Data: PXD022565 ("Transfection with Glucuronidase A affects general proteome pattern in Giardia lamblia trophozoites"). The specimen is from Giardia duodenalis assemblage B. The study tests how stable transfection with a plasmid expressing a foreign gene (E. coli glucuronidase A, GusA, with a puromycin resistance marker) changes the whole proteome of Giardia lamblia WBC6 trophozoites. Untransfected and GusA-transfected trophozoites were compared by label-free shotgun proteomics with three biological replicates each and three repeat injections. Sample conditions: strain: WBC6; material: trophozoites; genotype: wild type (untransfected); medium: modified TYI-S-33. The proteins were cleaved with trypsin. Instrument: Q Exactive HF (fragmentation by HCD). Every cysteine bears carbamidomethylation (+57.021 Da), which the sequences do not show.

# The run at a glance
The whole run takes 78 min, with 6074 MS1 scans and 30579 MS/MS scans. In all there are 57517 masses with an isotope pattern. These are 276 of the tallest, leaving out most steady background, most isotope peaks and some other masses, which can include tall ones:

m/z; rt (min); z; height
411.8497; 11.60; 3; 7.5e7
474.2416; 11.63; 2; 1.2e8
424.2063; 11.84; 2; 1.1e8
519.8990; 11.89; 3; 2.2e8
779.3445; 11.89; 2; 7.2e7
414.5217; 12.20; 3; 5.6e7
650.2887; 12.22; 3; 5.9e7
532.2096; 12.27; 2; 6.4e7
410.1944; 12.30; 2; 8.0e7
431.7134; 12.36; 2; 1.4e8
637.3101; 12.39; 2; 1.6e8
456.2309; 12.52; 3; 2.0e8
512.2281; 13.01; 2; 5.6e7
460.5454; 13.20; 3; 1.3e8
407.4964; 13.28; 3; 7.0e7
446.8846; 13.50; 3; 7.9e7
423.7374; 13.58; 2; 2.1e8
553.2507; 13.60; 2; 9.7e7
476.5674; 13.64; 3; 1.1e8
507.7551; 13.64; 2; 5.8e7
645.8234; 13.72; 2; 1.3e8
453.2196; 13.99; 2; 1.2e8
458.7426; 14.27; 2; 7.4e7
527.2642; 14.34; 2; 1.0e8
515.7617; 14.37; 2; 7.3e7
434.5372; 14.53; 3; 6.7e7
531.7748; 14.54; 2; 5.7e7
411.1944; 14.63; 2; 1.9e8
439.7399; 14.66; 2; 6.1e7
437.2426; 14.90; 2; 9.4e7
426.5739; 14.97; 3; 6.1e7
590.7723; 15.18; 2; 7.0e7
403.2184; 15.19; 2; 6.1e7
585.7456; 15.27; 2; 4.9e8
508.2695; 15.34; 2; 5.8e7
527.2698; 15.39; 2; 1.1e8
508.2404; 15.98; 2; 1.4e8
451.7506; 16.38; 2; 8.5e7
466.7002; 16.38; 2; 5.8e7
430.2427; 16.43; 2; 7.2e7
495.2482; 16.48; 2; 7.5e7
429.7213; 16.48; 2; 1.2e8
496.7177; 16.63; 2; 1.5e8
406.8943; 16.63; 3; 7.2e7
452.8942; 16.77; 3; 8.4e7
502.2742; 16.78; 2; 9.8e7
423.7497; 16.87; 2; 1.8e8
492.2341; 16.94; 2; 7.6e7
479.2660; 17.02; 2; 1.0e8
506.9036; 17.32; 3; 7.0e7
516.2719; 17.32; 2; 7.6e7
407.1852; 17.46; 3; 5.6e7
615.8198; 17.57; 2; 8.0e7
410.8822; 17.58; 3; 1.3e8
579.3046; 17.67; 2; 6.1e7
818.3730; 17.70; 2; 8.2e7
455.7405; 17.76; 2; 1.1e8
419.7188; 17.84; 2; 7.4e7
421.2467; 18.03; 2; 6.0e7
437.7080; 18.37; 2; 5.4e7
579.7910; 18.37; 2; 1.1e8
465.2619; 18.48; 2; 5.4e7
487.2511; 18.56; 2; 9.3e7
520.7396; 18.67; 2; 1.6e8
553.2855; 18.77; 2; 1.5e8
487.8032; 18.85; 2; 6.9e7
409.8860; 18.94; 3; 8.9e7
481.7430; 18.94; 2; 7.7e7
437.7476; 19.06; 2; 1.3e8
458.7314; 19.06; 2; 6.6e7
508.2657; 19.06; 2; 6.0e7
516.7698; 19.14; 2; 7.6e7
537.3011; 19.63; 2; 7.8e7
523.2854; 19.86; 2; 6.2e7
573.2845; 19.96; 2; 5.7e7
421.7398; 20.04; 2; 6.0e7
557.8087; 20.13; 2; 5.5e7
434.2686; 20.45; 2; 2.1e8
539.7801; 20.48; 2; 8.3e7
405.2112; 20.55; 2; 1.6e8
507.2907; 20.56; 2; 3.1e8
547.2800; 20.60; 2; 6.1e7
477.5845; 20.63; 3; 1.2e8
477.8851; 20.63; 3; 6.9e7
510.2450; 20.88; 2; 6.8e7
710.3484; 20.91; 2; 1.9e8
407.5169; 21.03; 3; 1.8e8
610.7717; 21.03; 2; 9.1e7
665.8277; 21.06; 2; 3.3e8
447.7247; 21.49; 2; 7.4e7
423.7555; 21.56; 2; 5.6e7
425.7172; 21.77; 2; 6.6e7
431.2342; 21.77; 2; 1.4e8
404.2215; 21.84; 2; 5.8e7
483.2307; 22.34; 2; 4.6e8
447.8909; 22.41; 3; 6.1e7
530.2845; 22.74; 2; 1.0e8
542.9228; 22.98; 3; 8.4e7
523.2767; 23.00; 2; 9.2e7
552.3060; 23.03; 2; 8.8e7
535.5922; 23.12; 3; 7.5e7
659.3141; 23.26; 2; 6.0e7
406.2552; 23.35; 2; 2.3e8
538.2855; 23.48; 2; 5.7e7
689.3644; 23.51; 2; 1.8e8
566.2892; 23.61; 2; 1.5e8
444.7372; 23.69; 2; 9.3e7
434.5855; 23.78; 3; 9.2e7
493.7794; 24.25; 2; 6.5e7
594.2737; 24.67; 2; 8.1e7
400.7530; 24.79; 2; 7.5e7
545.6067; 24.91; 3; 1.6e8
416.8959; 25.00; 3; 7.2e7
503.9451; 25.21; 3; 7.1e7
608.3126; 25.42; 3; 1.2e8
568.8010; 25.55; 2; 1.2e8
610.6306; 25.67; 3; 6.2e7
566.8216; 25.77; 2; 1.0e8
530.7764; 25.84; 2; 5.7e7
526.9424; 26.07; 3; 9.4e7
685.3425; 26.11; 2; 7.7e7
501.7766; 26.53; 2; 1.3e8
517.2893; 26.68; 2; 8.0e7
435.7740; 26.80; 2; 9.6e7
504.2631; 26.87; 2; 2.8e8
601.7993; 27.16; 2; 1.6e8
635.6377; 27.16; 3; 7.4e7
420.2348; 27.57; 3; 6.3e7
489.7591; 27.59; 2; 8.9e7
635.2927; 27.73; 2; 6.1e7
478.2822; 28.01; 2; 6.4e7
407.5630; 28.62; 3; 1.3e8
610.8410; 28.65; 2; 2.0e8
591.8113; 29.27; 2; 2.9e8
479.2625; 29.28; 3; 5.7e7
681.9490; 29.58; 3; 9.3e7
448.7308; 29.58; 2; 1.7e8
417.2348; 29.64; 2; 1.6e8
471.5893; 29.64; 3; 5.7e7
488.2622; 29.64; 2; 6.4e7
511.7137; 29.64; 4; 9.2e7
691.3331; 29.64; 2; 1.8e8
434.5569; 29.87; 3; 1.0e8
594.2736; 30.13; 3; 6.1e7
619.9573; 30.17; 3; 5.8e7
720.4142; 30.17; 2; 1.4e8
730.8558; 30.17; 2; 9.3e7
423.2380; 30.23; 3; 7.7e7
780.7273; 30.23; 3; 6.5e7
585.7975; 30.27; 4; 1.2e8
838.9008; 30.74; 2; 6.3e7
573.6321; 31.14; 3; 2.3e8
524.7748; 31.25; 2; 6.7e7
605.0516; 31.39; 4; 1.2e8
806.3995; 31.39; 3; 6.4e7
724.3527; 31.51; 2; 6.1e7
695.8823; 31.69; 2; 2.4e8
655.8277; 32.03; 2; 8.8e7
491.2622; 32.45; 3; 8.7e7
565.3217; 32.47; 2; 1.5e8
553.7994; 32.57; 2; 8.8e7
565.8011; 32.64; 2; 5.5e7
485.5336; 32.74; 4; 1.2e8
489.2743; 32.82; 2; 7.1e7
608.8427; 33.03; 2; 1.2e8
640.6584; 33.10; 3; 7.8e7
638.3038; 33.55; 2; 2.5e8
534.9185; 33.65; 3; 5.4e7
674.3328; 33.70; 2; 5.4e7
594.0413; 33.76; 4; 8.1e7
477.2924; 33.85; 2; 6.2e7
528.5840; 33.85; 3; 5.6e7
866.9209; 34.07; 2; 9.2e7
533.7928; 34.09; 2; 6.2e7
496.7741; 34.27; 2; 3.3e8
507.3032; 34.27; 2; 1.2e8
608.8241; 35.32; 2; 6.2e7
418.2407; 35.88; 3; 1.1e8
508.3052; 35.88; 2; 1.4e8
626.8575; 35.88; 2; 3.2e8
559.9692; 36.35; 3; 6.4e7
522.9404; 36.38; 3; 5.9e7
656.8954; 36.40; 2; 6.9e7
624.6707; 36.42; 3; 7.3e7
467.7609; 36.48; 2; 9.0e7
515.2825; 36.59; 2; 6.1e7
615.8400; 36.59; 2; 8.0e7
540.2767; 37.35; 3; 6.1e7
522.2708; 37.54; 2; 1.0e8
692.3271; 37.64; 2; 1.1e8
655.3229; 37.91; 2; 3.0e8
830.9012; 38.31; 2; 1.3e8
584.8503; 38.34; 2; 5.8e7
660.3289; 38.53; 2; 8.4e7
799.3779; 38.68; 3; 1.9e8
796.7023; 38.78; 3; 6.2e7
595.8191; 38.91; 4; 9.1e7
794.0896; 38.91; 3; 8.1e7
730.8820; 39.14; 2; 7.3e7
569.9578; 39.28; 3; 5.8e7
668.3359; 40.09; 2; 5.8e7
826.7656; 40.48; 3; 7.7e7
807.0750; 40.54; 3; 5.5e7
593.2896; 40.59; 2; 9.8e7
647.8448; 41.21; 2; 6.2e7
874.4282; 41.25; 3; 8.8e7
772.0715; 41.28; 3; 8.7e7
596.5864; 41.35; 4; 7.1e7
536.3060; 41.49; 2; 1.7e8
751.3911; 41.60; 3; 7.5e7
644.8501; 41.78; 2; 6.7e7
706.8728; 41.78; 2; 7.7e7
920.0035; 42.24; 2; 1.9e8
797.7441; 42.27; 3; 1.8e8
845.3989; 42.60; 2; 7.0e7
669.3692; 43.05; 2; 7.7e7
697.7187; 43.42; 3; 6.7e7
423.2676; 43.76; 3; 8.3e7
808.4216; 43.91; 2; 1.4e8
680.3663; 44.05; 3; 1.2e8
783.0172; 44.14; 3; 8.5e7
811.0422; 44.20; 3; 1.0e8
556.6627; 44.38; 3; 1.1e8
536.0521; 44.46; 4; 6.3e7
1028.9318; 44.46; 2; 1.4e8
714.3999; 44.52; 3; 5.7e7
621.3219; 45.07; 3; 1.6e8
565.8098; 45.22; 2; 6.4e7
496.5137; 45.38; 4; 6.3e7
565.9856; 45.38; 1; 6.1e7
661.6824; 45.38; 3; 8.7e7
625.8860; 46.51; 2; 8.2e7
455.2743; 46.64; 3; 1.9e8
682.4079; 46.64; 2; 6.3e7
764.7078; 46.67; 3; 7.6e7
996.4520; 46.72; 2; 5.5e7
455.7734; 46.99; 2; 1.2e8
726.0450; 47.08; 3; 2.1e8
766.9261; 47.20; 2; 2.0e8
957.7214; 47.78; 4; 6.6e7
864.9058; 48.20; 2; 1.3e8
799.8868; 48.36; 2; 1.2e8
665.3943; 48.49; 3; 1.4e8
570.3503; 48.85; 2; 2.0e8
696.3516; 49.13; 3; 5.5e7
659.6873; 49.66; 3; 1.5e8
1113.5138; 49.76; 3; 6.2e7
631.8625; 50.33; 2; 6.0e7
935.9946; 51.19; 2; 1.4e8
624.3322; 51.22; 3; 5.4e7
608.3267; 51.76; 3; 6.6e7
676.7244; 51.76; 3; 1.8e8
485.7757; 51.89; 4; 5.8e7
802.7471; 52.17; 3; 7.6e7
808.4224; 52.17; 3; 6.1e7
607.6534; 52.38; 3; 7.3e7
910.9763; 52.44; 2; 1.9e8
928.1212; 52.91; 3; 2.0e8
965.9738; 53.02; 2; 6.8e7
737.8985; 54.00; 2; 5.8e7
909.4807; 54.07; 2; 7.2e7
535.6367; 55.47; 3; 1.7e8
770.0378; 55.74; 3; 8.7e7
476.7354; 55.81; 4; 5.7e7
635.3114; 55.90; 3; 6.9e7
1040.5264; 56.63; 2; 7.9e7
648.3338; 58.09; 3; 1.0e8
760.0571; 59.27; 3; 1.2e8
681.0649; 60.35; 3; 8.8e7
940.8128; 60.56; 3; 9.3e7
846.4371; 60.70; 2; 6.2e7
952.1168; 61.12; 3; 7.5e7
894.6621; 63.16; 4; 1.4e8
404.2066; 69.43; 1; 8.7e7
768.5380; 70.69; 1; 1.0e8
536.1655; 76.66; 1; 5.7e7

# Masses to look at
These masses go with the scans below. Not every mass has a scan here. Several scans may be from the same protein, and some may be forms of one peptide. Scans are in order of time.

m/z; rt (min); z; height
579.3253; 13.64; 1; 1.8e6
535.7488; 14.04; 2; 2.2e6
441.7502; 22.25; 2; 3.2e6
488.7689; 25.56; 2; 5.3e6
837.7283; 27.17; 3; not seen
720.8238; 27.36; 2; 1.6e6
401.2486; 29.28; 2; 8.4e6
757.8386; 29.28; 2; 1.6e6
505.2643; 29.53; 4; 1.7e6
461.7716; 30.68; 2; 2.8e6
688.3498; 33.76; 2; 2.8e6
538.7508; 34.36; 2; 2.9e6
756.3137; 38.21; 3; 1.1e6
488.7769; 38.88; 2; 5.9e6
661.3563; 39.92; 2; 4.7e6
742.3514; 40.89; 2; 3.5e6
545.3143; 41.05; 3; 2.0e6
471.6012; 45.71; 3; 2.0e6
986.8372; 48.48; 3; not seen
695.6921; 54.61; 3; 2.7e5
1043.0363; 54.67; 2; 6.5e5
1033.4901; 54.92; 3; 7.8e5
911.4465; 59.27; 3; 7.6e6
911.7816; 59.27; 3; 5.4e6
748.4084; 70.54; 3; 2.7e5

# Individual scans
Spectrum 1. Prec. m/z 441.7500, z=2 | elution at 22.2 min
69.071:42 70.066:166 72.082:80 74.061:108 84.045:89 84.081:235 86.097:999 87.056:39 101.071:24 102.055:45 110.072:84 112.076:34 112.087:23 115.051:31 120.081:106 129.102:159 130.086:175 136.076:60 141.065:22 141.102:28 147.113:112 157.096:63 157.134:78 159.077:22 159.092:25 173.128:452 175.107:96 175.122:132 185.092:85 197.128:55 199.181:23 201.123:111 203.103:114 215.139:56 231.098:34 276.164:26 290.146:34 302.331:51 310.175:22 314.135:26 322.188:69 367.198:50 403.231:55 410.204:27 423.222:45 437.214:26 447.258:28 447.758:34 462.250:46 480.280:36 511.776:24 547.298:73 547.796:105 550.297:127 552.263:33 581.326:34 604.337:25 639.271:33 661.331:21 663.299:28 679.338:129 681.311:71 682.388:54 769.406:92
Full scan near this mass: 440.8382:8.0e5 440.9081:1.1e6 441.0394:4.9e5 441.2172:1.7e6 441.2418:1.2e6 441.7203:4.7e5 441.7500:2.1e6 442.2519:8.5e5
Annotated peaks: y1+ +K at 147.113, y2+ +Y at 310.175, y3+ +G at 367.198, y4+ +L at 480.280, y5+ +T at 581.326, y7+ +ST at 769.406, b2+ +IS at 201.123, y1-H2O+ at 129.102, y1-NH3+ at 130.086, a2+ at 173.128, int(TT-CO) at 175.107, int(TT-H2O) at 185.092, int(TL-H2O) at 197.128, int(TT) at 203.103, int(TL) at 215.139, Imm-T at 74.061, Imm-K-NH3 at 84.081, Imm-L/I at 86.097, Imm-Y at 136.076
Peptide: ISTTLGYK
Probability correct: 0.99
From: Heat repeat family protein/ Importin beta-3 subunit (QR46_4337, A0A132NNN8)

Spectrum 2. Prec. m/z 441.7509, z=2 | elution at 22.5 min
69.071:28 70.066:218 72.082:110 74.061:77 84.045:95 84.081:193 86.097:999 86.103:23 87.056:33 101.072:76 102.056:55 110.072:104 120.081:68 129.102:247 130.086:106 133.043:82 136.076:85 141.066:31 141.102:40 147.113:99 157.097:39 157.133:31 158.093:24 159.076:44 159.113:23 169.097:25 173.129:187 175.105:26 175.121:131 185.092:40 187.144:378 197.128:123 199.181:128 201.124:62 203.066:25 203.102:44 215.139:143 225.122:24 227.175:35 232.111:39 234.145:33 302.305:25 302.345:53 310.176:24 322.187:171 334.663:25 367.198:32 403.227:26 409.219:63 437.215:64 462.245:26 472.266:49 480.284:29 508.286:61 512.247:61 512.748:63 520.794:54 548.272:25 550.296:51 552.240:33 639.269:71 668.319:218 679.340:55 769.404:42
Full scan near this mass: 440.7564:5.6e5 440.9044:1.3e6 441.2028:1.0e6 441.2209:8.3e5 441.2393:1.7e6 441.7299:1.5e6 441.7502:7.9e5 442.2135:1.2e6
Same precursor as scan 1 and at about the same time. Shared peaks include scan 1's b2+, y1+, y2+, y3+, y4+ and y7+.
Annotated peaks: y1+ +K at 147.113, y2+ +Y at 310.176, y3+ +G at 367.198, y4+ +L at 480.284, y7+ +STT at 769.404, b2+ +IS at 201.124, y1-H2O+ at 129.102, y1-NH3+ at 130.086, a2+ at 173.129, Imm-T at 74.061, Imm-K-NH3 at 84.081, Imm-L/I at 86.097, Imm-Y at 136.076
Peptide: ISTTLGYK
Probability correct: 0.99
From: Heat repeat family protein/ Importin beta-3 subunit (QR46_4337, A0A132NNN8)

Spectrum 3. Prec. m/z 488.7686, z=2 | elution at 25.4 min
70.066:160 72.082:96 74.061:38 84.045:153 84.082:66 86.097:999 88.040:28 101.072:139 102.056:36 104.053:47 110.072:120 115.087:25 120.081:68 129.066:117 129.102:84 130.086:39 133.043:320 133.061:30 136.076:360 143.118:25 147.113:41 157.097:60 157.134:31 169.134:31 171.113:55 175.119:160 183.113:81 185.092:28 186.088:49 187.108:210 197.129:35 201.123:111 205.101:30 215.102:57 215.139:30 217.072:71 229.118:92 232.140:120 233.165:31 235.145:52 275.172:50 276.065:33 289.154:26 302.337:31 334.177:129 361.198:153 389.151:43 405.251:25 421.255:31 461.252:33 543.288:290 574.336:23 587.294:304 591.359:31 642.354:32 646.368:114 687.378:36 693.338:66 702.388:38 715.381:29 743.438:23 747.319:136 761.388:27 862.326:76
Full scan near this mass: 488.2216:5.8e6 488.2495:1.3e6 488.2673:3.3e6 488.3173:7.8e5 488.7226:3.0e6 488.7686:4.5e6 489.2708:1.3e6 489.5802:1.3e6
Annotated peaks: y1+ +R at 175.119, y2+ +G at 232.140, y5+ +PVD at 543.288, y6+ +V at 642.354, b2+ +IG at 171.113, b3+ +Y at 334.177, a2+ at 143.118, Imm-P at 70.066, Imm-V at 72.082, Imm-L/I at 86.097, Imm-D at 88.040, Imm-Y at 136.076
Peptide: IGYVPVDGR with an M+1 precursor
Probability correct: 0.95
From: Variant-specific surface protein (QR46_4012, A0A132NPT0)

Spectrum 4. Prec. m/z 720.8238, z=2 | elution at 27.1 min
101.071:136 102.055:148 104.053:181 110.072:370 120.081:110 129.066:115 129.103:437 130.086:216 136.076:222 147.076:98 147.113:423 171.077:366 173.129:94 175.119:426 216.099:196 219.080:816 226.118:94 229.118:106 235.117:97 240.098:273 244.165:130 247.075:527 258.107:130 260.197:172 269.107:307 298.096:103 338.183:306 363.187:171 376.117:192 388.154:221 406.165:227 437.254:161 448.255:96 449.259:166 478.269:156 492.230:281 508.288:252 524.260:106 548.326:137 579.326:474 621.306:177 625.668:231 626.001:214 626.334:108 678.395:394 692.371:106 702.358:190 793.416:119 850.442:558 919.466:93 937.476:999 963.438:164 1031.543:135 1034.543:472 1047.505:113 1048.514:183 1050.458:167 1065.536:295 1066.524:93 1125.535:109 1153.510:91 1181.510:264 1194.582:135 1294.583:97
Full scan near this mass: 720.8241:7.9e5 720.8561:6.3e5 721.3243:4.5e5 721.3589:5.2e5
Annotated peaks: y1+ +R at 175.119, y2+ +Y at 338.183, y3+ +V at 437.254, y4+ +A at 508.288, y5+ +A at 579.326, y6+ +V at 678.395, y7+ +D at 793.416, y8+ +G at 850.442, y9+ +S at 937.476, y10+ +Q at 1065.536, y11+ +E at 1194.582, b2+ +DM at 247.075, b3+ +E at 376.117, y9-H2O+ at 919.466, y10-NH3+ at 1048.514, y10-H2O++ at 524.260, a2+ at 219.080, int(QS) at 216.099, int(EQ-H2O) at 240.098, int(EQ) at 258.107, Imm-Q at 101.071, Imm-E at 102.055, Imm-M at 104.053, Imm-Y at 136.076
Peptide: DMEQSGDVAAVYR
Probability correct: 0.99
From: Heat repeat family protein/ Importin beta-3 subunit (QR46_4337, A0A132NNN8)

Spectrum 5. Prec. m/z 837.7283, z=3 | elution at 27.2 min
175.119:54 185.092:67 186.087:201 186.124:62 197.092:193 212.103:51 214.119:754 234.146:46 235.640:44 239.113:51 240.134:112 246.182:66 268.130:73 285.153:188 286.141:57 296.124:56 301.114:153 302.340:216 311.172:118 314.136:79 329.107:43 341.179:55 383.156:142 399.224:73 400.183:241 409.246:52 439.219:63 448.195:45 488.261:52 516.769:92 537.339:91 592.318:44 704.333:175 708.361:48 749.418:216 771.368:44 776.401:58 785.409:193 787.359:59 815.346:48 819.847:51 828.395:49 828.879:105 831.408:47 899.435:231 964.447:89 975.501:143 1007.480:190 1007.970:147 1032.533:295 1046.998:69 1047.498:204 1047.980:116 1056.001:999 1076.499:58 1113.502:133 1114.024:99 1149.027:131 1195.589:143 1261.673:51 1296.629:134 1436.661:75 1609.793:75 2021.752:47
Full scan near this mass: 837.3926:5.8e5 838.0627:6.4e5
Annotated peaks: none made
Peptide: not identified

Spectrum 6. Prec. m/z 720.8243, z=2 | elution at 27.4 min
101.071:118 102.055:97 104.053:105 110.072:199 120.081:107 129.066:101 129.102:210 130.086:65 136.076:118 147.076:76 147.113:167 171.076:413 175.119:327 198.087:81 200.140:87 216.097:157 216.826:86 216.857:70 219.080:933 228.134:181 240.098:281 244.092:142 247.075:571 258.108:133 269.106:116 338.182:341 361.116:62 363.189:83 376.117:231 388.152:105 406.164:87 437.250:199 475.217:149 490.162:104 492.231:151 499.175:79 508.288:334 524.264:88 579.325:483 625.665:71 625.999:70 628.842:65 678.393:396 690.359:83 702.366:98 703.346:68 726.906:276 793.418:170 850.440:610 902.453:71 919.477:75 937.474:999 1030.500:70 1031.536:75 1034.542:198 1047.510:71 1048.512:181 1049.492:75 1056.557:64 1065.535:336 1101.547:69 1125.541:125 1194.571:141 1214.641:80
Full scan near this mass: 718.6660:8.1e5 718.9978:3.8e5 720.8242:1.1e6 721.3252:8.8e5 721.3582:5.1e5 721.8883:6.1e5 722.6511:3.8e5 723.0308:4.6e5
Same precursor as scan 4 and at about the same time. Shared peaks include that scan's y4+, y5+, y6+, y7+, y8+, y9+, y10+ and y11+.
Annotated peaks: y1+ +R at 175.119, y2+ +Y at 338.182, y3+ +V at 437.250, y4+ +A at 508.288, y5+ +A at 579.325, y6+ +V at 678.393, y7+ +D at 793.418, y8+ +G at 850.440, y9+ +S at 937.474, y10+ +Q at 1065.535, y11+ +E at 1194.571, b2+ +DM at 247.075, b3+ +E at 376.117, y10-NH3+ at 1048.512, y10-H2O++ at 524.264, a2+ at 219.080, int(QS-H2O) at 198.087, int(QS) at 216.097, int(EQ-H2O) at 240.098, int(EQ) at 258.108, Imm-Q at 101.071, Imm-E at 102.055, Imm-M at 104.053, Imm-Y at 136.076
Peptide: DMEQSGDVAAVYR
Probability correct: 0.99
From: Heat repeat family protein/ Importin beta-3 subunit (QR46_4337, A0A132NNN8)

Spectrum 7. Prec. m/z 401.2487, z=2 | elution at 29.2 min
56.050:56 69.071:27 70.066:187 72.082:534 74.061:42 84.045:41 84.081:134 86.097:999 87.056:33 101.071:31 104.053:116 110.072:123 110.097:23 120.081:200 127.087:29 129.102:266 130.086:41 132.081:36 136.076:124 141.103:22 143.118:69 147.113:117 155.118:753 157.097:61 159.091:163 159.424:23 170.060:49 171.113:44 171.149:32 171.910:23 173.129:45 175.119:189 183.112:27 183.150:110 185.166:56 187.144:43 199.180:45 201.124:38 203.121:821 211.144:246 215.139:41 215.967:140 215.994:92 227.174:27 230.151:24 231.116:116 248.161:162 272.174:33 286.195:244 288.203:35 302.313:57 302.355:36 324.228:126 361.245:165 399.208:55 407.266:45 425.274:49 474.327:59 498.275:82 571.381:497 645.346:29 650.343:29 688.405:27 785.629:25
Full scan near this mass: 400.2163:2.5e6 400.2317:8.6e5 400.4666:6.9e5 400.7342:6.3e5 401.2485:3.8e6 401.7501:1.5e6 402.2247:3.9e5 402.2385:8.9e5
Annotated peaks: y1+ +K at 147.113, y2+ +T at 248.161, y3+ +L at 361.245, y4+ +L at 474.327, y5+ +P at 571.381, y5++ at 286.195, b2+ +VM at 231.116, y1-H2O+ at 129.102, y1-NH3+ at 130.086, y2-H2O+ at 230.151, a2+ at 203.121, int(PL-CO) at 183.150, int(LT-CO) at 187.144, int(LL-CO) at 199.180, int(PL) at 211.144, int(LT) at 215.139, int(LL) at 227.174, int(PLL) at 324.228, int(PLLT) at 425.274, Imm-P at 70.066, Imm-V at 72.082, Imm-T at 74.061, Imm-K-NH3 at 84.081, Imm-L/I at 86.097, Imm-M at 104.053
Peptide: VMPLLTK
Probability correct: 0.99
From: Heat repeat family protein/ Importin beta-3 subunit (QR46_4337, A0A132NNN8)

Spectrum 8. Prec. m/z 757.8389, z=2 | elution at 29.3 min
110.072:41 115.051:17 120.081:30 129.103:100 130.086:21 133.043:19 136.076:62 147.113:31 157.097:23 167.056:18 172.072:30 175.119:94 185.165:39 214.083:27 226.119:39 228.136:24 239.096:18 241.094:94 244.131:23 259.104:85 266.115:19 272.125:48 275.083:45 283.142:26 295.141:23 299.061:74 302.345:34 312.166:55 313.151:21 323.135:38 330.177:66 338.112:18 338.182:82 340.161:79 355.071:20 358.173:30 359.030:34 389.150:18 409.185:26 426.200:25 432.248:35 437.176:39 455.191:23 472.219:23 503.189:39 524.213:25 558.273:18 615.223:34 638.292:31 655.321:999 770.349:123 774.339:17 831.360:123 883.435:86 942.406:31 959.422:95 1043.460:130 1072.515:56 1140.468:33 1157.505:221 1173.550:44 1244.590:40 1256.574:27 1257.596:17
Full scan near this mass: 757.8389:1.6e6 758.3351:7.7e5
Annotated peaks: y1+ +R at 175.119, y2+ +Y at 338.182, y4+ +GY at 558.273, y5+ +P at 655.321, y6+ +D at 770.349, y7+ +L at 883.435, y8+ +C at 1043.460, y9+ +N at 1157.505, y10+ +V at 1256.574, b2+ +GG at 115.051, b3+ +G at 172.072, b4+ +S at 259.104, b5+ +V at 358.173, b6+ +N at 472.219, y5-NH3+ at 638.292, b4-H2O+ at 241.094, b5-H2O+ at 340.161, b6-NH3+ at 455.191, b7-NH3+ at 615.223, a5+ at 330.177, int(GSV-H2O) at 226.119, int(GSV) at 244.131, int(NC) at 275.083, int(CLD) at 389.150, Imm-C(cam) at 133.043, Imm-Y at 136.076
Peptide: GGGSVNCLDPGYYR
Probability correct: 0.99
From: Variant-specific surface protein (QR46_4012, A0A132NPT0)
Probable co-eluting peptide: DGVATLQGGSYEYR/2 at m/z 758.36, with b3+ at 272.125, y6+ at 774.339, y7+ at 831.360, y8+ at 959.422, y9+ at 1072.515, y10+ at 1173.550, y11+ at 1244.590

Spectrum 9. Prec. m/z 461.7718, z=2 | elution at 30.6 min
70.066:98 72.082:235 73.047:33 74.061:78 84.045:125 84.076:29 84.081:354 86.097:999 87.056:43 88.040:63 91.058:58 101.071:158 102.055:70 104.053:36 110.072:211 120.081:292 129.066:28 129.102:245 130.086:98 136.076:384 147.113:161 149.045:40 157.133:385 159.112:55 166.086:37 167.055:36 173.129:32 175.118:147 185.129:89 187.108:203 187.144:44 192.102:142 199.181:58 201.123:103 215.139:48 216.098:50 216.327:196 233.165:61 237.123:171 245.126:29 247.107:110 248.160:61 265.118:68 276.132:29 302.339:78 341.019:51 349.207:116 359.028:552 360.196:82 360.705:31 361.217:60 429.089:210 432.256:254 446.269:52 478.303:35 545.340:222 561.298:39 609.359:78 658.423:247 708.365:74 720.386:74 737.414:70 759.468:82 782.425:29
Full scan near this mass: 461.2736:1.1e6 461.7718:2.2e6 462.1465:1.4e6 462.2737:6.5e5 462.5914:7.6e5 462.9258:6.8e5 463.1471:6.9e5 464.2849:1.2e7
Annotated peaks: y1+ +R at 175.118, y3+ +VS at 361.217, y4+ +A at 432.256, y5+ +I at 545.340, y6+ +L at 658.423, y7+ +T at 759.468, b2+ +YT at 265.118, y2-NH3+ at 245.126, b2-H2O+ at 247.107, a2+ at 237.123, Imm-V at 72.082, Imm-T at 74.061, Imm-L/I at 86.097, Imm-Y at 136.076
Peptide: YTLIAVSR
Probability correct: 0.99
From: Heat repeat family protein/ Importin beta-3 subunit (QR46_4337, A0A132NNN8)

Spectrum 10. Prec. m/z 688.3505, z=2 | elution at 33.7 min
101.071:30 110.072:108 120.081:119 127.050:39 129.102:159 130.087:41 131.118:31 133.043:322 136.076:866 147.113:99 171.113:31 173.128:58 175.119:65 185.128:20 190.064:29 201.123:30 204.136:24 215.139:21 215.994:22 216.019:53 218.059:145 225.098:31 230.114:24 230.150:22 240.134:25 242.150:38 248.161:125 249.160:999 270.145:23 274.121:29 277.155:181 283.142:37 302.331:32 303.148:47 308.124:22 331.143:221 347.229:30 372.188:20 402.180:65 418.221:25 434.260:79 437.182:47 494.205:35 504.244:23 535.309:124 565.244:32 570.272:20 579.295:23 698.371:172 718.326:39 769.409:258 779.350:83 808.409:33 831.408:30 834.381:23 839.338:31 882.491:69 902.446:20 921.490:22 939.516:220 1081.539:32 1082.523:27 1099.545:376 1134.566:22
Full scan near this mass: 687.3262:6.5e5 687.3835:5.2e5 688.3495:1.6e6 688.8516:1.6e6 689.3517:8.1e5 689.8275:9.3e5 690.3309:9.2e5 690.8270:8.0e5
Annotated peaks: y1+ +K at 147.113, y2+ +T at 248.161, y3+ +V at 347.229, y4+ +S at 434.260, y5+ +T at 535.309, y6+ +Y at 698.371, y7+ +A at 769.409, y8+ +L at 882.491, y9+ +G at 939.516, y10+ +C at 1099.545, b2+ +YI at 277.155, b3+ +C at 437.182, b4+ +G at 494.205, y1-H2O+ at 129.102, y1-NH3+ at 130.087, y2-H2O+ at 230.150, y10-H2O+ at 1081.539, y10-NH3+ at 1082.523, a2+ at 249.160, int(GL) at 171.113, int(VT-CO) at 173.128, int(LA) at 185.128, int(CG-CO) at 190.064, int(VT) at 201.123, int(CG) at 218.059, int(GLA) at 242.150, int(IC) at 274.121, int(ICG) at 331.143, int(CGLA) at 402.180, Imm-C(cam) at 133.043, Imm-Y at 136.076
Peptide: YICGLAYTSVTK
Probability correct: 0.99
From: Heat repeat family protein/ Importin beta-3 subunit (QR46_4337, A0A132NNN8)

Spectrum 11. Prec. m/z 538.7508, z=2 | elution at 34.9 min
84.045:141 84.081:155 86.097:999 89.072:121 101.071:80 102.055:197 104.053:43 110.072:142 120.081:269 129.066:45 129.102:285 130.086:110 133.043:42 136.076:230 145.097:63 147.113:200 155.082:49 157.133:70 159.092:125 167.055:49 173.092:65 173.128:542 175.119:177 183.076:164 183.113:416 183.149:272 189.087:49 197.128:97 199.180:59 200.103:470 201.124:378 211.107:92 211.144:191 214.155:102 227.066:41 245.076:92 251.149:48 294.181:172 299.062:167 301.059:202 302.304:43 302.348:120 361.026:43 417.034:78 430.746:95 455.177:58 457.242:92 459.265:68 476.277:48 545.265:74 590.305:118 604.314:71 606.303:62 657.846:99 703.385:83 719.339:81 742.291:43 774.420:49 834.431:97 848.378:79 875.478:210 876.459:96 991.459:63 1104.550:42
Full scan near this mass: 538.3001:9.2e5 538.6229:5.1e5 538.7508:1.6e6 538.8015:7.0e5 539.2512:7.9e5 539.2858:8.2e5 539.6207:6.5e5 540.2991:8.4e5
Annotated peaks: y1+ +K at 147.113, y2+ +F at 294.181, y3+ +Y at 457.242, y4+ +F at 604.314, y5+ +D at 719.339, y6+ +E at 848.378, y1-H2O+ at 129.102, y1-NH3+ at 130.086, b2-H2O+ at 211.107, b4-H2O+ at 455.177, a1+ at 102.055, a2+ at 201.124, Imm-E-H2O at 84.045, Imm-K-NH3 at 84.081, Imm-F at 120.081, Imm-Y at 136.076
Peptide: EVEDFYFK
Probability correct: 0.99
From: Heat repeat family protein/ Importin beta-3 subunit (QR46_4337, A0A132NNN8)

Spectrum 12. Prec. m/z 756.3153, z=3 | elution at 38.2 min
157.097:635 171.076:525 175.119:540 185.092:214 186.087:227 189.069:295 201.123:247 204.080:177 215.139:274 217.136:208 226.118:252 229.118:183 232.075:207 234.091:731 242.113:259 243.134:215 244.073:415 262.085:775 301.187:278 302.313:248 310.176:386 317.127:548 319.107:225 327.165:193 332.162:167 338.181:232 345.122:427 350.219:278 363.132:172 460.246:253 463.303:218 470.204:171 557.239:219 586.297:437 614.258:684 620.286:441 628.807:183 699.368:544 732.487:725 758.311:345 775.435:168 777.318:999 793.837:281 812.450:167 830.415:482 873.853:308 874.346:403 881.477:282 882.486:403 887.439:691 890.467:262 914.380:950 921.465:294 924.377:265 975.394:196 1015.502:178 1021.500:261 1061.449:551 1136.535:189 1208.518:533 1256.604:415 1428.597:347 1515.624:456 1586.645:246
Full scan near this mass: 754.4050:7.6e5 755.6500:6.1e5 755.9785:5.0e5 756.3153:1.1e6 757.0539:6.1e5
Annotated peaks: y2+ +YK at 310.176, y3+ +C at 470.204, y4+ +S at 557.239, y5+ +G at 614.258, y6+ +Y at 777.318, y7+ +H at 914.380, y8+ +F at 1061.449, y9+ +F at 1208.518, y11+ +GY at 1428.597, y12+ +S at 1515.624, y12++ at 758.311, y13++ +A at 793.837, y14++ +C at 873.853, y15++ +T at 924.377, b2+ +GV at 157.097, b3+ +C at 317.127, int(CAS) at 319.107, int(CTT-H2O) at 345.122, int(CTT) at 363.132
Peptide: GVCTTCASGYFFHYGSCYK with an M+2 precursor
Probability correct: 0.99
From: Variant-specific surface protein (QR46_4012, A0A132NPT0)

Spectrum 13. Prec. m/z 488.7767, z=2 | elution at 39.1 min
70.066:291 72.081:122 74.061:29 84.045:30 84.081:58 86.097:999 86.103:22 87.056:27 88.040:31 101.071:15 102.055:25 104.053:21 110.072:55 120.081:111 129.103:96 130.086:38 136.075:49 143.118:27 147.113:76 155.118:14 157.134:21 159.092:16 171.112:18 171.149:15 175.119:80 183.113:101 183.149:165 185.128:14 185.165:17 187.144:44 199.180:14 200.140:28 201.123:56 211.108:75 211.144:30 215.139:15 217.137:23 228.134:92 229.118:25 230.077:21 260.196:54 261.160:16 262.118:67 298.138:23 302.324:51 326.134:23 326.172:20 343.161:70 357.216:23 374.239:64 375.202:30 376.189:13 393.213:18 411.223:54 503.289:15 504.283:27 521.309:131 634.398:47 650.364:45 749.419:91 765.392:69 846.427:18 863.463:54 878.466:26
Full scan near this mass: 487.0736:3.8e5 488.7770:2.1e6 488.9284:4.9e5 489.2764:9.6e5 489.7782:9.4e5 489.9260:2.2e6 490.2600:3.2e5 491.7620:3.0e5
Annotated peaks: y1+ +K at 147.113, y2+ +L at 260.196, y3+ +N at 374.239, y4+ +F at 521.309, y4++ at 261.160, y5+ +I at 634.398, y6+ +D at 749.419, y7+ +N at 863.463, b2+ +LN at 228.134, b3+ +D at 343.161, y1-H2O+ at 129.103, y1-NH3+ at 130.086, y3-NH3+ at 357.216, y4-NH3+ at 504.283, y7-NH3+ at 846.427, b2-NH3+ at 211.108, b3-NH3+ at 326.134, a2+ at 200.140, int(DI-CO) at 201.123, int(DI) at 229.118, int(ND) at 230.077, int(FN) at 262.118, int(IFN) at 375.202, int(DIF) at 376.189, Imm-K-NH3 at 84.081, Imm-L/I at 86.097, Imm-N at 87.056, Imm-D at 88.040, Imm-F at 120.081
Peptide: LNDIFNLK
Probability correct: 0.99
From: Heat repeat family protein/ Importin beta-3 subunit (QR46_4337, A0A132NNN8)

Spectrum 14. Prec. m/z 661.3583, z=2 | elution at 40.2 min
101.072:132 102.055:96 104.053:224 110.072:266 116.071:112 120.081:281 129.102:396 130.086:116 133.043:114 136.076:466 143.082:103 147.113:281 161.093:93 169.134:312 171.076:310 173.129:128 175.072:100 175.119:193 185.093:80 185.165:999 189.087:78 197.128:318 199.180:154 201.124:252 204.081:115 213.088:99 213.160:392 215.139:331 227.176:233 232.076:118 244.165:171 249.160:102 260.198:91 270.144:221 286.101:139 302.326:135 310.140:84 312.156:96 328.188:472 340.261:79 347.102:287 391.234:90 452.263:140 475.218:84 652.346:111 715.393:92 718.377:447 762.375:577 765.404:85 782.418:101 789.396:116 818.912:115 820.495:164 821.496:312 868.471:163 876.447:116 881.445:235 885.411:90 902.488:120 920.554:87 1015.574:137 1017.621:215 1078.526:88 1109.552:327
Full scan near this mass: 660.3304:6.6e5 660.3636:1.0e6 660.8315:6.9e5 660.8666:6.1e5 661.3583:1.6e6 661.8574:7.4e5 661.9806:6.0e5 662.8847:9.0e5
Annotated peaks: y1+ +K at 147.113, y2+ +P at 244.165, y3+ +F at 391.234, y6+ +PET at 718.377, y7+ +Y at 881.445, y9+ +DI at 1109.552, b2+ +IV at 213.160, b3+ +D at 328.188, y1-H2O+ at 129.102, y1-NH3+ at 130.086, a2+ at 185.165, p-H2O++ at 652.346, int(PETF) at 475.218, Imm-E at 102.055, Imm-F at 120.081, Imm-Y at 136.076
Peptide: IVDIYPETFPK
Probability correct: 0.99
From: Heat repeat family protein/ Importin beta-3 subunit (QR46_4337, A0A132NNN8)

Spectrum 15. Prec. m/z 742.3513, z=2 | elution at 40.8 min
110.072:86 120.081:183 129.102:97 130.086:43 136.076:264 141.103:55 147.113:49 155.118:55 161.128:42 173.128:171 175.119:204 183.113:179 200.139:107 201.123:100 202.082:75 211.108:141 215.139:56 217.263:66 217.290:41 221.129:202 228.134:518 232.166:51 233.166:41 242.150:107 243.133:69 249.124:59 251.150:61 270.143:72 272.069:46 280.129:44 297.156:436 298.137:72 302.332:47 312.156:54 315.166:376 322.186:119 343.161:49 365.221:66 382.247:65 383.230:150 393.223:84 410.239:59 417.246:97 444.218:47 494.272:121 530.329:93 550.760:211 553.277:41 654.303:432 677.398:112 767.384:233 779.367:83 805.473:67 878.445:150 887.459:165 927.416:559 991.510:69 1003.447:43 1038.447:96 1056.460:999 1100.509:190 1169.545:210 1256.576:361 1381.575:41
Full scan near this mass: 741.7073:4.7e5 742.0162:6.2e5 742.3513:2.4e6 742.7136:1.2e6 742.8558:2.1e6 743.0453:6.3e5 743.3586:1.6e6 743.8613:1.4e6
Annotated peaks: y1+ +R at 175.119, y2+ +F at 322.186, y3+ +A at 393.223, y4+ +T at 494.272, y5+ +C at 654.303, y6+ +I at 767.384, y7+ +C at 927.416, y8+ +E at 1056.460, y9+ +I at 1169.545, y10+ +S at 1256.576, b2+ +LN at 228.134, b3+ +S at 315.166, y8-H2O+ at 1038.447, b2-NH3+ at 211.108, b3-H2O+ at 297.156, b3-NH3+ at 298.137, b4-H2O+ at 410.239, a2+ at 200.139, int(SI-CO) at 173.128, int(SI-H2O) at 183.113, int(SI) at 201.123, int(NS) at 202.082, int(IE-CO) at 215.139, int(IE) at 243.133, Imm-F at 120.081
Peptide: LNSIECICTAFR
Probability correct: 0.90
From: Heat repeat family protein/ Importin beta-3 subunit (QR46_4337, A0A132NNN8)

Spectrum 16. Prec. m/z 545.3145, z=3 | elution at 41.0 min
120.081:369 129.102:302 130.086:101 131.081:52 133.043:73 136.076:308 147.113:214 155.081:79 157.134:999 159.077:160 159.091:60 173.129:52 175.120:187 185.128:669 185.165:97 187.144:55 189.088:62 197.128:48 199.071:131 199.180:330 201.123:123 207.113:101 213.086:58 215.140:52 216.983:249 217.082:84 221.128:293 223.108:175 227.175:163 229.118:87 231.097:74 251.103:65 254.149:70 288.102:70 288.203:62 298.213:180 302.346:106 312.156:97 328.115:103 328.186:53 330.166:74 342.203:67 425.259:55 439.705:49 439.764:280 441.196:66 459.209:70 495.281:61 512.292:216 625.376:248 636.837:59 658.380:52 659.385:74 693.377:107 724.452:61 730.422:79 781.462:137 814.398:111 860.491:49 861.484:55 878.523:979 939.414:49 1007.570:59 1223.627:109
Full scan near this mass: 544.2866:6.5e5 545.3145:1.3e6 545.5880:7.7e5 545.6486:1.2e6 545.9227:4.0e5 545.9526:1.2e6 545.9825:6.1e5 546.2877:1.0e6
Annotated peaks: y1+ +R at 175.120, y2+ +I at 288.203, y3+ +H at 425.259, y4+ +S at 512.292, y5+ +I at 625.376, y6+ +V at 724.452, y7+ +G at 781.462, y8+ +P at 878.523, y8++ at 439.764, y9+ +E at 1007.570, y11+ +DT at 1223.627, b2+ +AI at 185.128, b3+ +L at 298.213, b14++ at 730.422, y8-NH3+ at 861.484, y9-H2O++ at 495.281, a2+ at 157.134, int(PG) at 155.081, int(IS-CO) at 173.129, int(DT-CO) at 189.088, int(DT-H2O) at 199.071, int(IL-CO) at 199.180, int(IS) at 201.123, int(TE-H2O) at 213.086, int(DT) at 217.082, int(IL) at 227.175, int(LD) at 229.118, int(TE) at 231.097, int(PGV) at 254.149, int(LDT-H2O) at 312.156, int(LDT) at 330.166, int(LLD) at 342.203, int(LDTE) at 459.209
Peptide: AILLDTEPGVISHIR
Probability correct: 0.99
From: Tubulin gamma chain (QR46_0781, A0A132NZW1)

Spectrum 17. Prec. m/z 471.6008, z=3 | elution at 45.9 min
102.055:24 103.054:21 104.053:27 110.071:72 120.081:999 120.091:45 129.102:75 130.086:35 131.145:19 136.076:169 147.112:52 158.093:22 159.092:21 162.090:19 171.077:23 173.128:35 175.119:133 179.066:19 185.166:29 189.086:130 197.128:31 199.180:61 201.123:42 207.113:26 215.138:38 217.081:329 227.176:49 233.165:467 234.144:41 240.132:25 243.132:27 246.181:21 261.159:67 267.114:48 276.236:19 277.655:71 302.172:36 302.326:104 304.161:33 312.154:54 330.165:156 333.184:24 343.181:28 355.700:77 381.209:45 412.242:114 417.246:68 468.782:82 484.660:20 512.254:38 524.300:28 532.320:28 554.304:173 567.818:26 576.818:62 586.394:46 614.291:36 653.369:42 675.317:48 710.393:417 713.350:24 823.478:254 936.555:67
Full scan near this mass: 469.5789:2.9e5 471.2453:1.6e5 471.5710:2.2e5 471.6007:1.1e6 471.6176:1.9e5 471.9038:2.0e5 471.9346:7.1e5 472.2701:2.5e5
Annotated peaks: y1+ +R at 175.119, y2+ +E at 304.161, y3+ +L at 417.246, y4+ +H at 554.304, y4++ at 277.655, y5+ +V at 653.369, y6+ +G at 710.393, y6++ at 355.700, y7+ +L at 823.478, y7++ at 412.242, y8+ +I at 936.555, y8++ at 468.782, y10++ +SE at 576.818, b2+ +FL at 261.159, y1-NH3+ at 158.093, y9-H2O++ at 524.300, y10-H2O++ at 567.818, a2+ at 233.165, int(LS-CO) at 173.128, int(SE-CO) at 189.086, int(IL-CO) at 199.180, int(LS) at 201.123, int(EI-CO) at 215.138, int(SE) at 217.081, int(IL) at 227.176, int(EI) at 243.132, int(LSE-H2O) at 312.154, int(LSE) at 330.165, Imm-E at 102.055, Imm-H at 110.071, Imm-F at 120.081
Peptide: FLSEILGVHLER
Probability correct: 0.99
From: Heat repeat family protein/ Importin beta-3 subunit (QR46_4337, A0A132NNN8)

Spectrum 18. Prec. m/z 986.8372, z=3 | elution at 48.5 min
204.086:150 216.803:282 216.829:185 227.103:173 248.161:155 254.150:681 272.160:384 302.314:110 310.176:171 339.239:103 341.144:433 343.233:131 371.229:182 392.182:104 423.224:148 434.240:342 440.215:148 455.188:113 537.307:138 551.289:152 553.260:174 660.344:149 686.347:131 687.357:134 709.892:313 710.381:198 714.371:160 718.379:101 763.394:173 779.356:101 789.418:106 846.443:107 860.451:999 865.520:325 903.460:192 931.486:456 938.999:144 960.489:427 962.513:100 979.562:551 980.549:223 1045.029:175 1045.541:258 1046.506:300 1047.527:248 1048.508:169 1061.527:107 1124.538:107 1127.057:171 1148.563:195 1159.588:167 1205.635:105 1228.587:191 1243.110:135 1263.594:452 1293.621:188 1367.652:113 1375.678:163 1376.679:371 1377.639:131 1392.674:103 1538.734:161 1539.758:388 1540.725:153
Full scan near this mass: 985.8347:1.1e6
Annotated peaks: y2+ +TK at 248.161, y3+ +W at 434.240, y6+ +GNI at 718.379, y7+ +A at 789.418, y8+ +G at 846.443, y9+ +G at 903.460, y10+ +G at 960.489, y11+ +T at 1061.527, y12+ +S at 1148.563, y13+ +D at 1263.594, y14+ +I at 1376.679, y15+ +Y at 1539.758, b8+ at 865.520, b9+ +N at 979.562, b11+ +PE at 1205.635, b12++ +N at 660.344, b13++ +V at 709.892, b9-NH3+ at 962.513, b20-H2O++ at 1047.527, int(PIK) at 339.239, int(NPE) at 341.144, int(IKE) at 371.229, int(YID) at 392.182, int(PENV) at 440.215, int(NPEN) at 455.188
Peptide: NGPIKELINPENVYIDSTGGGAGNIWTK with an M+1 precursor
Probability correct: 0.90

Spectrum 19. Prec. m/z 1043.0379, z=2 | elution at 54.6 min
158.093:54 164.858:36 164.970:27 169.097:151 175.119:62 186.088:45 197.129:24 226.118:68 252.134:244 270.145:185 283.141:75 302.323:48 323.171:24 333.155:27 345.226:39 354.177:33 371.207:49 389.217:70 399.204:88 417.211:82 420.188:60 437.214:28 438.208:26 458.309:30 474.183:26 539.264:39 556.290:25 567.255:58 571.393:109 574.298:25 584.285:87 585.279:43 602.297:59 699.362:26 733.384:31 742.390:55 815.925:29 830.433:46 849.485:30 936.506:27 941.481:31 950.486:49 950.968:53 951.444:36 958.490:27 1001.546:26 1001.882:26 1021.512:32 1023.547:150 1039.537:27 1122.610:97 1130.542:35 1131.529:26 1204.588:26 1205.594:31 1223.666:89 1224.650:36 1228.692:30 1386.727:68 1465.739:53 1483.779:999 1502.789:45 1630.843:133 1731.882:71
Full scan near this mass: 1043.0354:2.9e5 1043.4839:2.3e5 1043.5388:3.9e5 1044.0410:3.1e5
Annotated peaks: y1+ +R at 175.119, y3+ +GL at 345.226, y4+ +L at 458.309, y5+ +L at 571.393, y7+ +YD at 849.485, y8+ +S at 936.506, y9+ +S at 1023.547, y10+ +V at 1122.610, y11+ +T at 1223.666, y12+ +Y at 1386.727, y13+ +P at 1483.779, y13++ at 742.390, y14+ +F at 1630.843, y14++ at 815.925, y15+ +T at 1731.882, y17++ +PA at 950.486, b2+ +NA at 186.088, b3+ +P at 283.141, b4+ +A at 354.177, b6+ +TF at 602.297, y13-H2O++ at 733.384, y17-H2O++ at 941.481, b5-H2O+ at 437.214, b6-H2O+ at 584.285, a2+ at 158.093, a6+ at 574.298, int(AP) at 169.097, int(PAT-H2O) at 252.134, int(PAT) at 270.145, int(PATF) at 417.211
Peptide: NAPATFPYTVSSYDLLGLR
Probability correct: 0.99

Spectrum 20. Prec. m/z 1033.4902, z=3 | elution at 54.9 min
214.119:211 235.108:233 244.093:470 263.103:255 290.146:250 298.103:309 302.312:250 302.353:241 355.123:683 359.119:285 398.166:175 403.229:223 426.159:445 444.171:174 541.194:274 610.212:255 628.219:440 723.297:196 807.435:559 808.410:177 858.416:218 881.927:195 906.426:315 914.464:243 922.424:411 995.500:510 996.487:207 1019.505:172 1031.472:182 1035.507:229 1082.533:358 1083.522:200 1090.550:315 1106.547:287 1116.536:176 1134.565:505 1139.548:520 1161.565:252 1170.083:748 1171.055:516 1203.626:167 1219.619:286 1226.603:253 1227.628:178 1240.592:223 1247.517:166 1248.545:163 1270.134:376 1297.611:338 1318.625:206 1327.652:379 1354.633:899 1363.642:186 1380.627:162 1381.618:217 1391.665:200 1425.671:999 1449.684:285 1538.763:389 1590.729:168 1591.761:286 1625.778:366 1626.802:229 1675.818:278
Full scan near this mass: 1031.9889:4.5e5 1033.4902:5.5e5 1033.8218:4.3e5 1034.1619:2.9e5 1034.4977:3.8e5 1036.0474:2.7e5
Annotated peaks: y2+ +DR at 290.146, y3+ +L at 403.229, y7+ at 807.435, y9+ +GM at 995.500, y10+ +S at 1082.533, y11+ +G at 1139.548, y12+ +T at 1240.592, y13+ +G at 1297.611, y14+ +G at 1354.633, y15+ +A at 1425.671, y16+ +I at 1538.763, y17+ +S at 1625.778, y18++ +H at 881.927, y23++ at 1134.565, y24++ +A at 1170.083, y25++ +L at 1226.603, y26++ +S at 1270.134, y27++ +D at 1327.652, y29++ +GA at 1391.665, b5+ at 444.171, y24-NH3++ at 1161.565, y27-H2O++ at 1318.625, b3-H2O+ at 298.103, b4-H2O+ at 355.123, b5-H2O+ at 426.159, b6-H2O+ at 541.194, b7-H2O+ at 628.219, int(FS) at 235.108, int(ADG) at 244.093, int(DGAD) at 359.119
Peptide: EADGADSLAGFSLTHSIAGGTGSGMGSFLLDR with an M+1 precursor
Probability correct: 0.99
From: Tubulin gamma chain (QR46_0781, A0A132NZW1)

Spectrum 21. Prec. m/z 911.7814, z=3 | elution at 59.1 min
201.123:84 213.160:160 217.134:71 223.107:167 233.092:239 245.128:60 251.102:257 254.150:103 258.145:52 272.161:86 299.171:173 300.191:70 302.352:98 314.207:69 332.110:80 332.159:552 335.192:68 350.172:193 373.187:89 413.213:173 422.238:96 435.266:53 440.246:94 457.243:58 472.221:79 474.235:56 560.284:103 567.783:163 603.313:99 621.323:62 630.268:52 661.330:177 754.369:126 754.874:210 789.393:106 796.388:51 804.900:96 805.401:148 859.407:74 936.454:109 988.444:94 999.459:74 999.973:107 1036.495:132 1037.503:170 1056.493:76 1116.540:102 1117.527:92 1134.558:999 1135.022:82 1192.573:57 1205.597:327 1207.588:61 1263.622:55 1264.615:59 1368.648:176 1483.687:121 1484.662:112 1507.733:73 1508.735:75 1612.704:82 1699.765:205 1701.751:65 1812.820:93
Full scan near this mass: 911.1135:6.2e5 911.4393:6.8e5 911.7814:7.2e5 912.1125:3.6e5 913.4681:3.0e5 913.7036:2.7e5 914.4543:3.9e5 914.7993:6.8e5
Annotated peaks: y3+ +HEK at 413.213, y4+ +F at 560.284, y5+ +T at 661.330, y6+ +Q at 789.393, y7+ +F at 936.454, y8+ +T at 1037.503, y9+ +P at 1134.558, y9++ at 567.783, y10+ +A at 1205.597, y11+ +Y at 1368.648, y12+ +D at 1483.687, y13+ +E at 1612.704, y14+ +S at 1699.765, y15+ +L at 1812.820, y17++ +GQ at 999.459, y20++ +SAI at 1135.022, b2+ +YS at 251.102, b3+ +V at 350.172, b6+ +LSA at 621.323, y2-H2O+ at 258.145, y9-H2O+ at 1116.540, y9-NH3+ at 1117.527, b2-H2O+ at 233.092, b3-H2O+ at 332.159, b6-H2O+ at 603.313, b14-H2O+ at 1508.735, a2+ at 223.107, int(LS) at 201.123, int(VL) at 213.160, int(LSA-H2O) at 254.150, int(LSA) at 272.161, int(IGQ) at 299.171, int(SVL) at 300.191, int(SED) at 332.110, int(PTFQ) at 474.235
Peptide: YSVLSAIGQLSEDYAPTFQTFHEK with an M+2 precursor
Probability correct: 0.99
From: Heat repeat family protein/ Importin beta-3 subunit (QR46_4337, A0A132NNN8)

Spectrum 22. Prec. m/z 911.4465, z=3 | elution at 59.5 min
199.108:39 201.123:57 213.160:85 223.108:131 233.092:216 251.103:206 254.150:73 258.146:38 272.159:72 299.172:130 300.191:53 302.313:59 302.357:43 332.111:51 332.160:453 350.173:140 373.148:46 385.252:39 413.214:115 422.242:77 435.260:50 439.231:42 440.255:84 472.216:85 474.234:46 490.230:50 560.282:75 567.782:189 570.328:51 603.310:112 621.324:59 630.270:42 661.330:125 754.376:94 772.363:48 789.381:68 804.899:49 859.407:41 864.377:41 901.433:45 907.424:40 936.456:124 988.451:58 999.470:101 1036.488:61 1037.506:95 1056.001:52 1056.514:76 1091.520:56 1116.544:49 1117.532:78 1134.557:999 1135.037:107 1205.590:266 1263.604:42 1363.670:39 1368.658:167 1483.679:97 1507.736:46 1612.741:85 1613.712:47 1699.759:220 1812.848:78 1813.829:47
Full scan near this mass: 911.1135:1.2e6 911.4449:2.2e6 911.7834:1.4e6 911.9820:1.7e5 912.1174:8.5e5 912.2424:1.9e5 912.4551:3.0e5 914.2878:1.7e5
Annotated peaks: y3+ +HEK at 413.214, y4+ +F at 560.282, y5+ +T at 661.330, y6+ +Q at 789.381, y7+ +F at 936.456, y8+ +T at 1037.506, y9+ +P at 1134.557, y9++ at 567.782, y10+ +A at 1205.590, y10++ at 603.310, y11+ +Y at 1368.658, y12+ +D at 1483.679, y13+ +E at 1612.741, y14+ +S at 1699.759, y15+ +L at 1812.848, y17++ +GQ at 999.470, y18++ +I at 1056.001, y19++ +A at 1091.520, y20++ +S at 1135.037, b2+ +YS at 251.103, b3+ +V at 350.173, b6+ +LSA at 621.324, b13+ at 1363.670, y2-H2O+ at 258.146, y6-NH3+ at 772.363, y9-H2O+ at 1116.544, y9-NH3+ at 1117.532, b2-H2O+ at 233.092, b3-H2O+ at 332.160, a2+ at 223.108, int(PT) at 199.108, int(LS) at 201.123, int(VL) at 213.160, int(LSA-H2O) at 254.150, int(LSA) at 272.159, int(IGQ) at 299.172, int(SVL) at 300.191, int(SED) at 332.111, int(PTFQ) at 474.234
Peptide: YSVLSAIGQLSEDYAPTFQTFHEK with an M+1 precursor
Probability correct: 0.99
From: Heat repeat family protein/ Importin beta-3 subunit (QR46_4337, A0A132NNN8)

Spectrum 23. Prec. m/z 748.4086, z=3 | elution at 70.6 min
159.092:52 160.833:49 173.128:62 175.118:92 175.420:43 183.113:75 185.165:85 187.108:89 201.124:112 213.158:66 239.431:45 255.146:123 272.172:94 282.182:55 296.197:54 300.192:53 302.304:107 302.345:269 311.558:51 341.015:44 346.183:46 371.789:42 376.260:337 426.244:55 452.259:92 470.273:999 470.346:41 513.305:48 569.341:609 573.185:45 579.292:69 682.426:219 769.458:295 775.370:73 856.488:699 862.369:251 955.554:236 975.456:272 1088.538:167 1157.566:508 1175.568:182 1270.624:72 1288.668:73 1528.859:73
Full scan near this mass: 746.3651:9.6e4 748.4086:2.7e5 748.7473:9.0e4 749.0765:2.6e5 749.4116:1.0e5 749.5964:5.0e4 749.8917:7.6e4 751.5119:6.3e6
Annotated peaks: y1+ +R at 175.118, y2+ +P at 272.172, y4+ +PT at 470.273, y5+ +V at 569.341, y6+ +L at 682.426, y7+ +S at 769.458, y8+ +S at 856.488, y9+ +V at 955.554, b8+ at 862.369, b9+ +L at 975.456, b10+ +L at 1088.538, b11+ +S at 1175.568, b12+ +L at 1288.668, y2-NH3+ at 255.146, y4-H2O+ at 452.259, b11-H2O+ at 1157.566, int(LS-CO) at 173.128, int(LS-H2O) at 183.113, int(LV-CO) at 185.165, int(VS) at 187.108, int(LS) at 201.124, int(LV) at 213.158, int(SLV-H2O) at 282.182, int(SLV) at 300.192
Peptide: LPGFMSNDLLSLVSSLVPTPR
Probability correct: 0.99
From: Tubulin gamma chain (QR46_0781, A0A132NZW1)

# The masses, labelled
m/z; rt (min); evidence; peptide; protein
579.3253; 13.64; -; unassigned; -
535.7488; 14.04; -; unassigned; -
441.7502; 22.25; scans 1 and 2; ISTTLGYK; Heat repeat family protein/ Importin beta-3 subunit (A0A132NNN8)
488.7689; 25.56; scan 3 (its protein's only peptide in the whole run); IGYVPVDGR with an M+1 precursor; Variant-specific surface protein (A0A132NPT0) (rests on one peptide)
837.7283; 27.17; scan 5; unassigned; -
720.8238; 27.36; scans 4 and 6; DMEQSGDVAAVYR; Heat repeat family protein/ Importin beta-3 subunit (A0A132NNN8)
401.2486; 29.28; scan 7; VMPLLTK; Heat repeat family protein/ Importin beta-3 subunit (A0A132NNN8)
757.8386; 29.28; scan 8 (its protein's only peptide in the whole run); GGGSVNCLDPGYYR; Variant-specific surface protein (A0A132NPT0) (rests on one peptide)
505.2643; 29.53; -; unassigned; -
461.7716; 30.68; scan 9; YTLIAVSR; Heat repeat family protein/ Importin beta-3 subunit (A0A132NNN8)
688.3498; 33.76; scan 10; YICGLAYTSVTK; Heat repeat family protein/ Importin beta-3 subunit (A0A132NNN8)
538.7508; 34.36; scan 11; EVEDFYFK; Heat repeat family protein/ Importin beta-3 subunit (A0A132NNN8)
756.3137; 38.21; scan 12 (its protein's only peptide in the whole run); GVCTTCASGYFFHYGSCYK with an M+2 precursor; Variant-specific surface protein (A0A132NPT0) (rests on one peptide)
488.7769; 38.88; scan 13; LNDIFNLK; Heat repeat family protein/ Importin beta-3 subunit (A0A132NNN8)
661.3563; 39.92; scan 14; IVDIYPETFPK; Heat repeat family protein/ Importin beta-3 subunit (A0A132NNN8)
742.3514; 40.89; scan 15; LNSIECICTAFR; Heat repeat family protein/ Importin beta-3 subunit (A0A132NNN8)
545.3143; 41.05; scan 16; AILLDTEPGVISHIR; Tubulin gamma chain (A0A132NZW1)
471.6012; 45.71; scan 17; FLSEILGVHLER; Heat repeat family protein/ Importin beta-3 subunit (A0A132NNN8)
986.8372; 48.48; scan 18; NGPIKELINPENVYIDSTGGGAGNIWTK with an M+1 precursor; -
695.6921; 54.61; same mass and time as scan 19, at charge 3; NAPATFPYTVSSYDLLGLR; -
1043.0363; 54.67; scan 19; NAPATFPYTVSSYDLLGLR; -
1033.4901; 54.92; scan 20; EADGADSLAGFSLTHSIAGGTGSGMGSFLLDR with an M+1 precursor; Tubulin gamma chain (A0A132NZW1)
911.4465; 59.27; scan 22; YSVLSAIGQLSEDYAPTFQTFHEK with an M+1 precursor; Heat repeat family protein/ Importin beta-3 subunit (A0A132NNN8)
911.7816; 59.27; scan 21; YSVLSAIGQLSEDYAPTFQTFHEK with an M+2 precursor; Heat repeat family protein/ Importin beta-3 subunit (A0A132NNN8)
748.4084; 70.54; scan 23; LPGFMSNDLLSLVSSLVPTPR; Tubulin gamma chain (A0A132NZW1)

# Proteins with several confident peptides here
- Scans 1, 2, 4, 6, 7, 9, 10, 11, 13, 14, 15, 17, 21 and 22: 11 peptides of Heat repeat family protein/ Importin beta-3 subunit (QR46_4337, A0A132NNN8). These scans cover residues 34-41, 75-87, 118-129, 172-183, 377-384, 449-479, 636-654, 663-670 and 745-756 of its 1161 residues.
- Scans 3, 8 and 12: 3 peptides of Variant-specific surface protein (QR46_4012, A0A132NPT0). These scans cover residues 159-177, 259-267 and 782-795 of its 857 residues.
- Scans 16, 20 and 23: 3 peptides of Tubulin gamma chain (QR46_0781, A0A132NZW1). These scans cover residues 64-78, 125-156 and 245-265 of its 472 residues.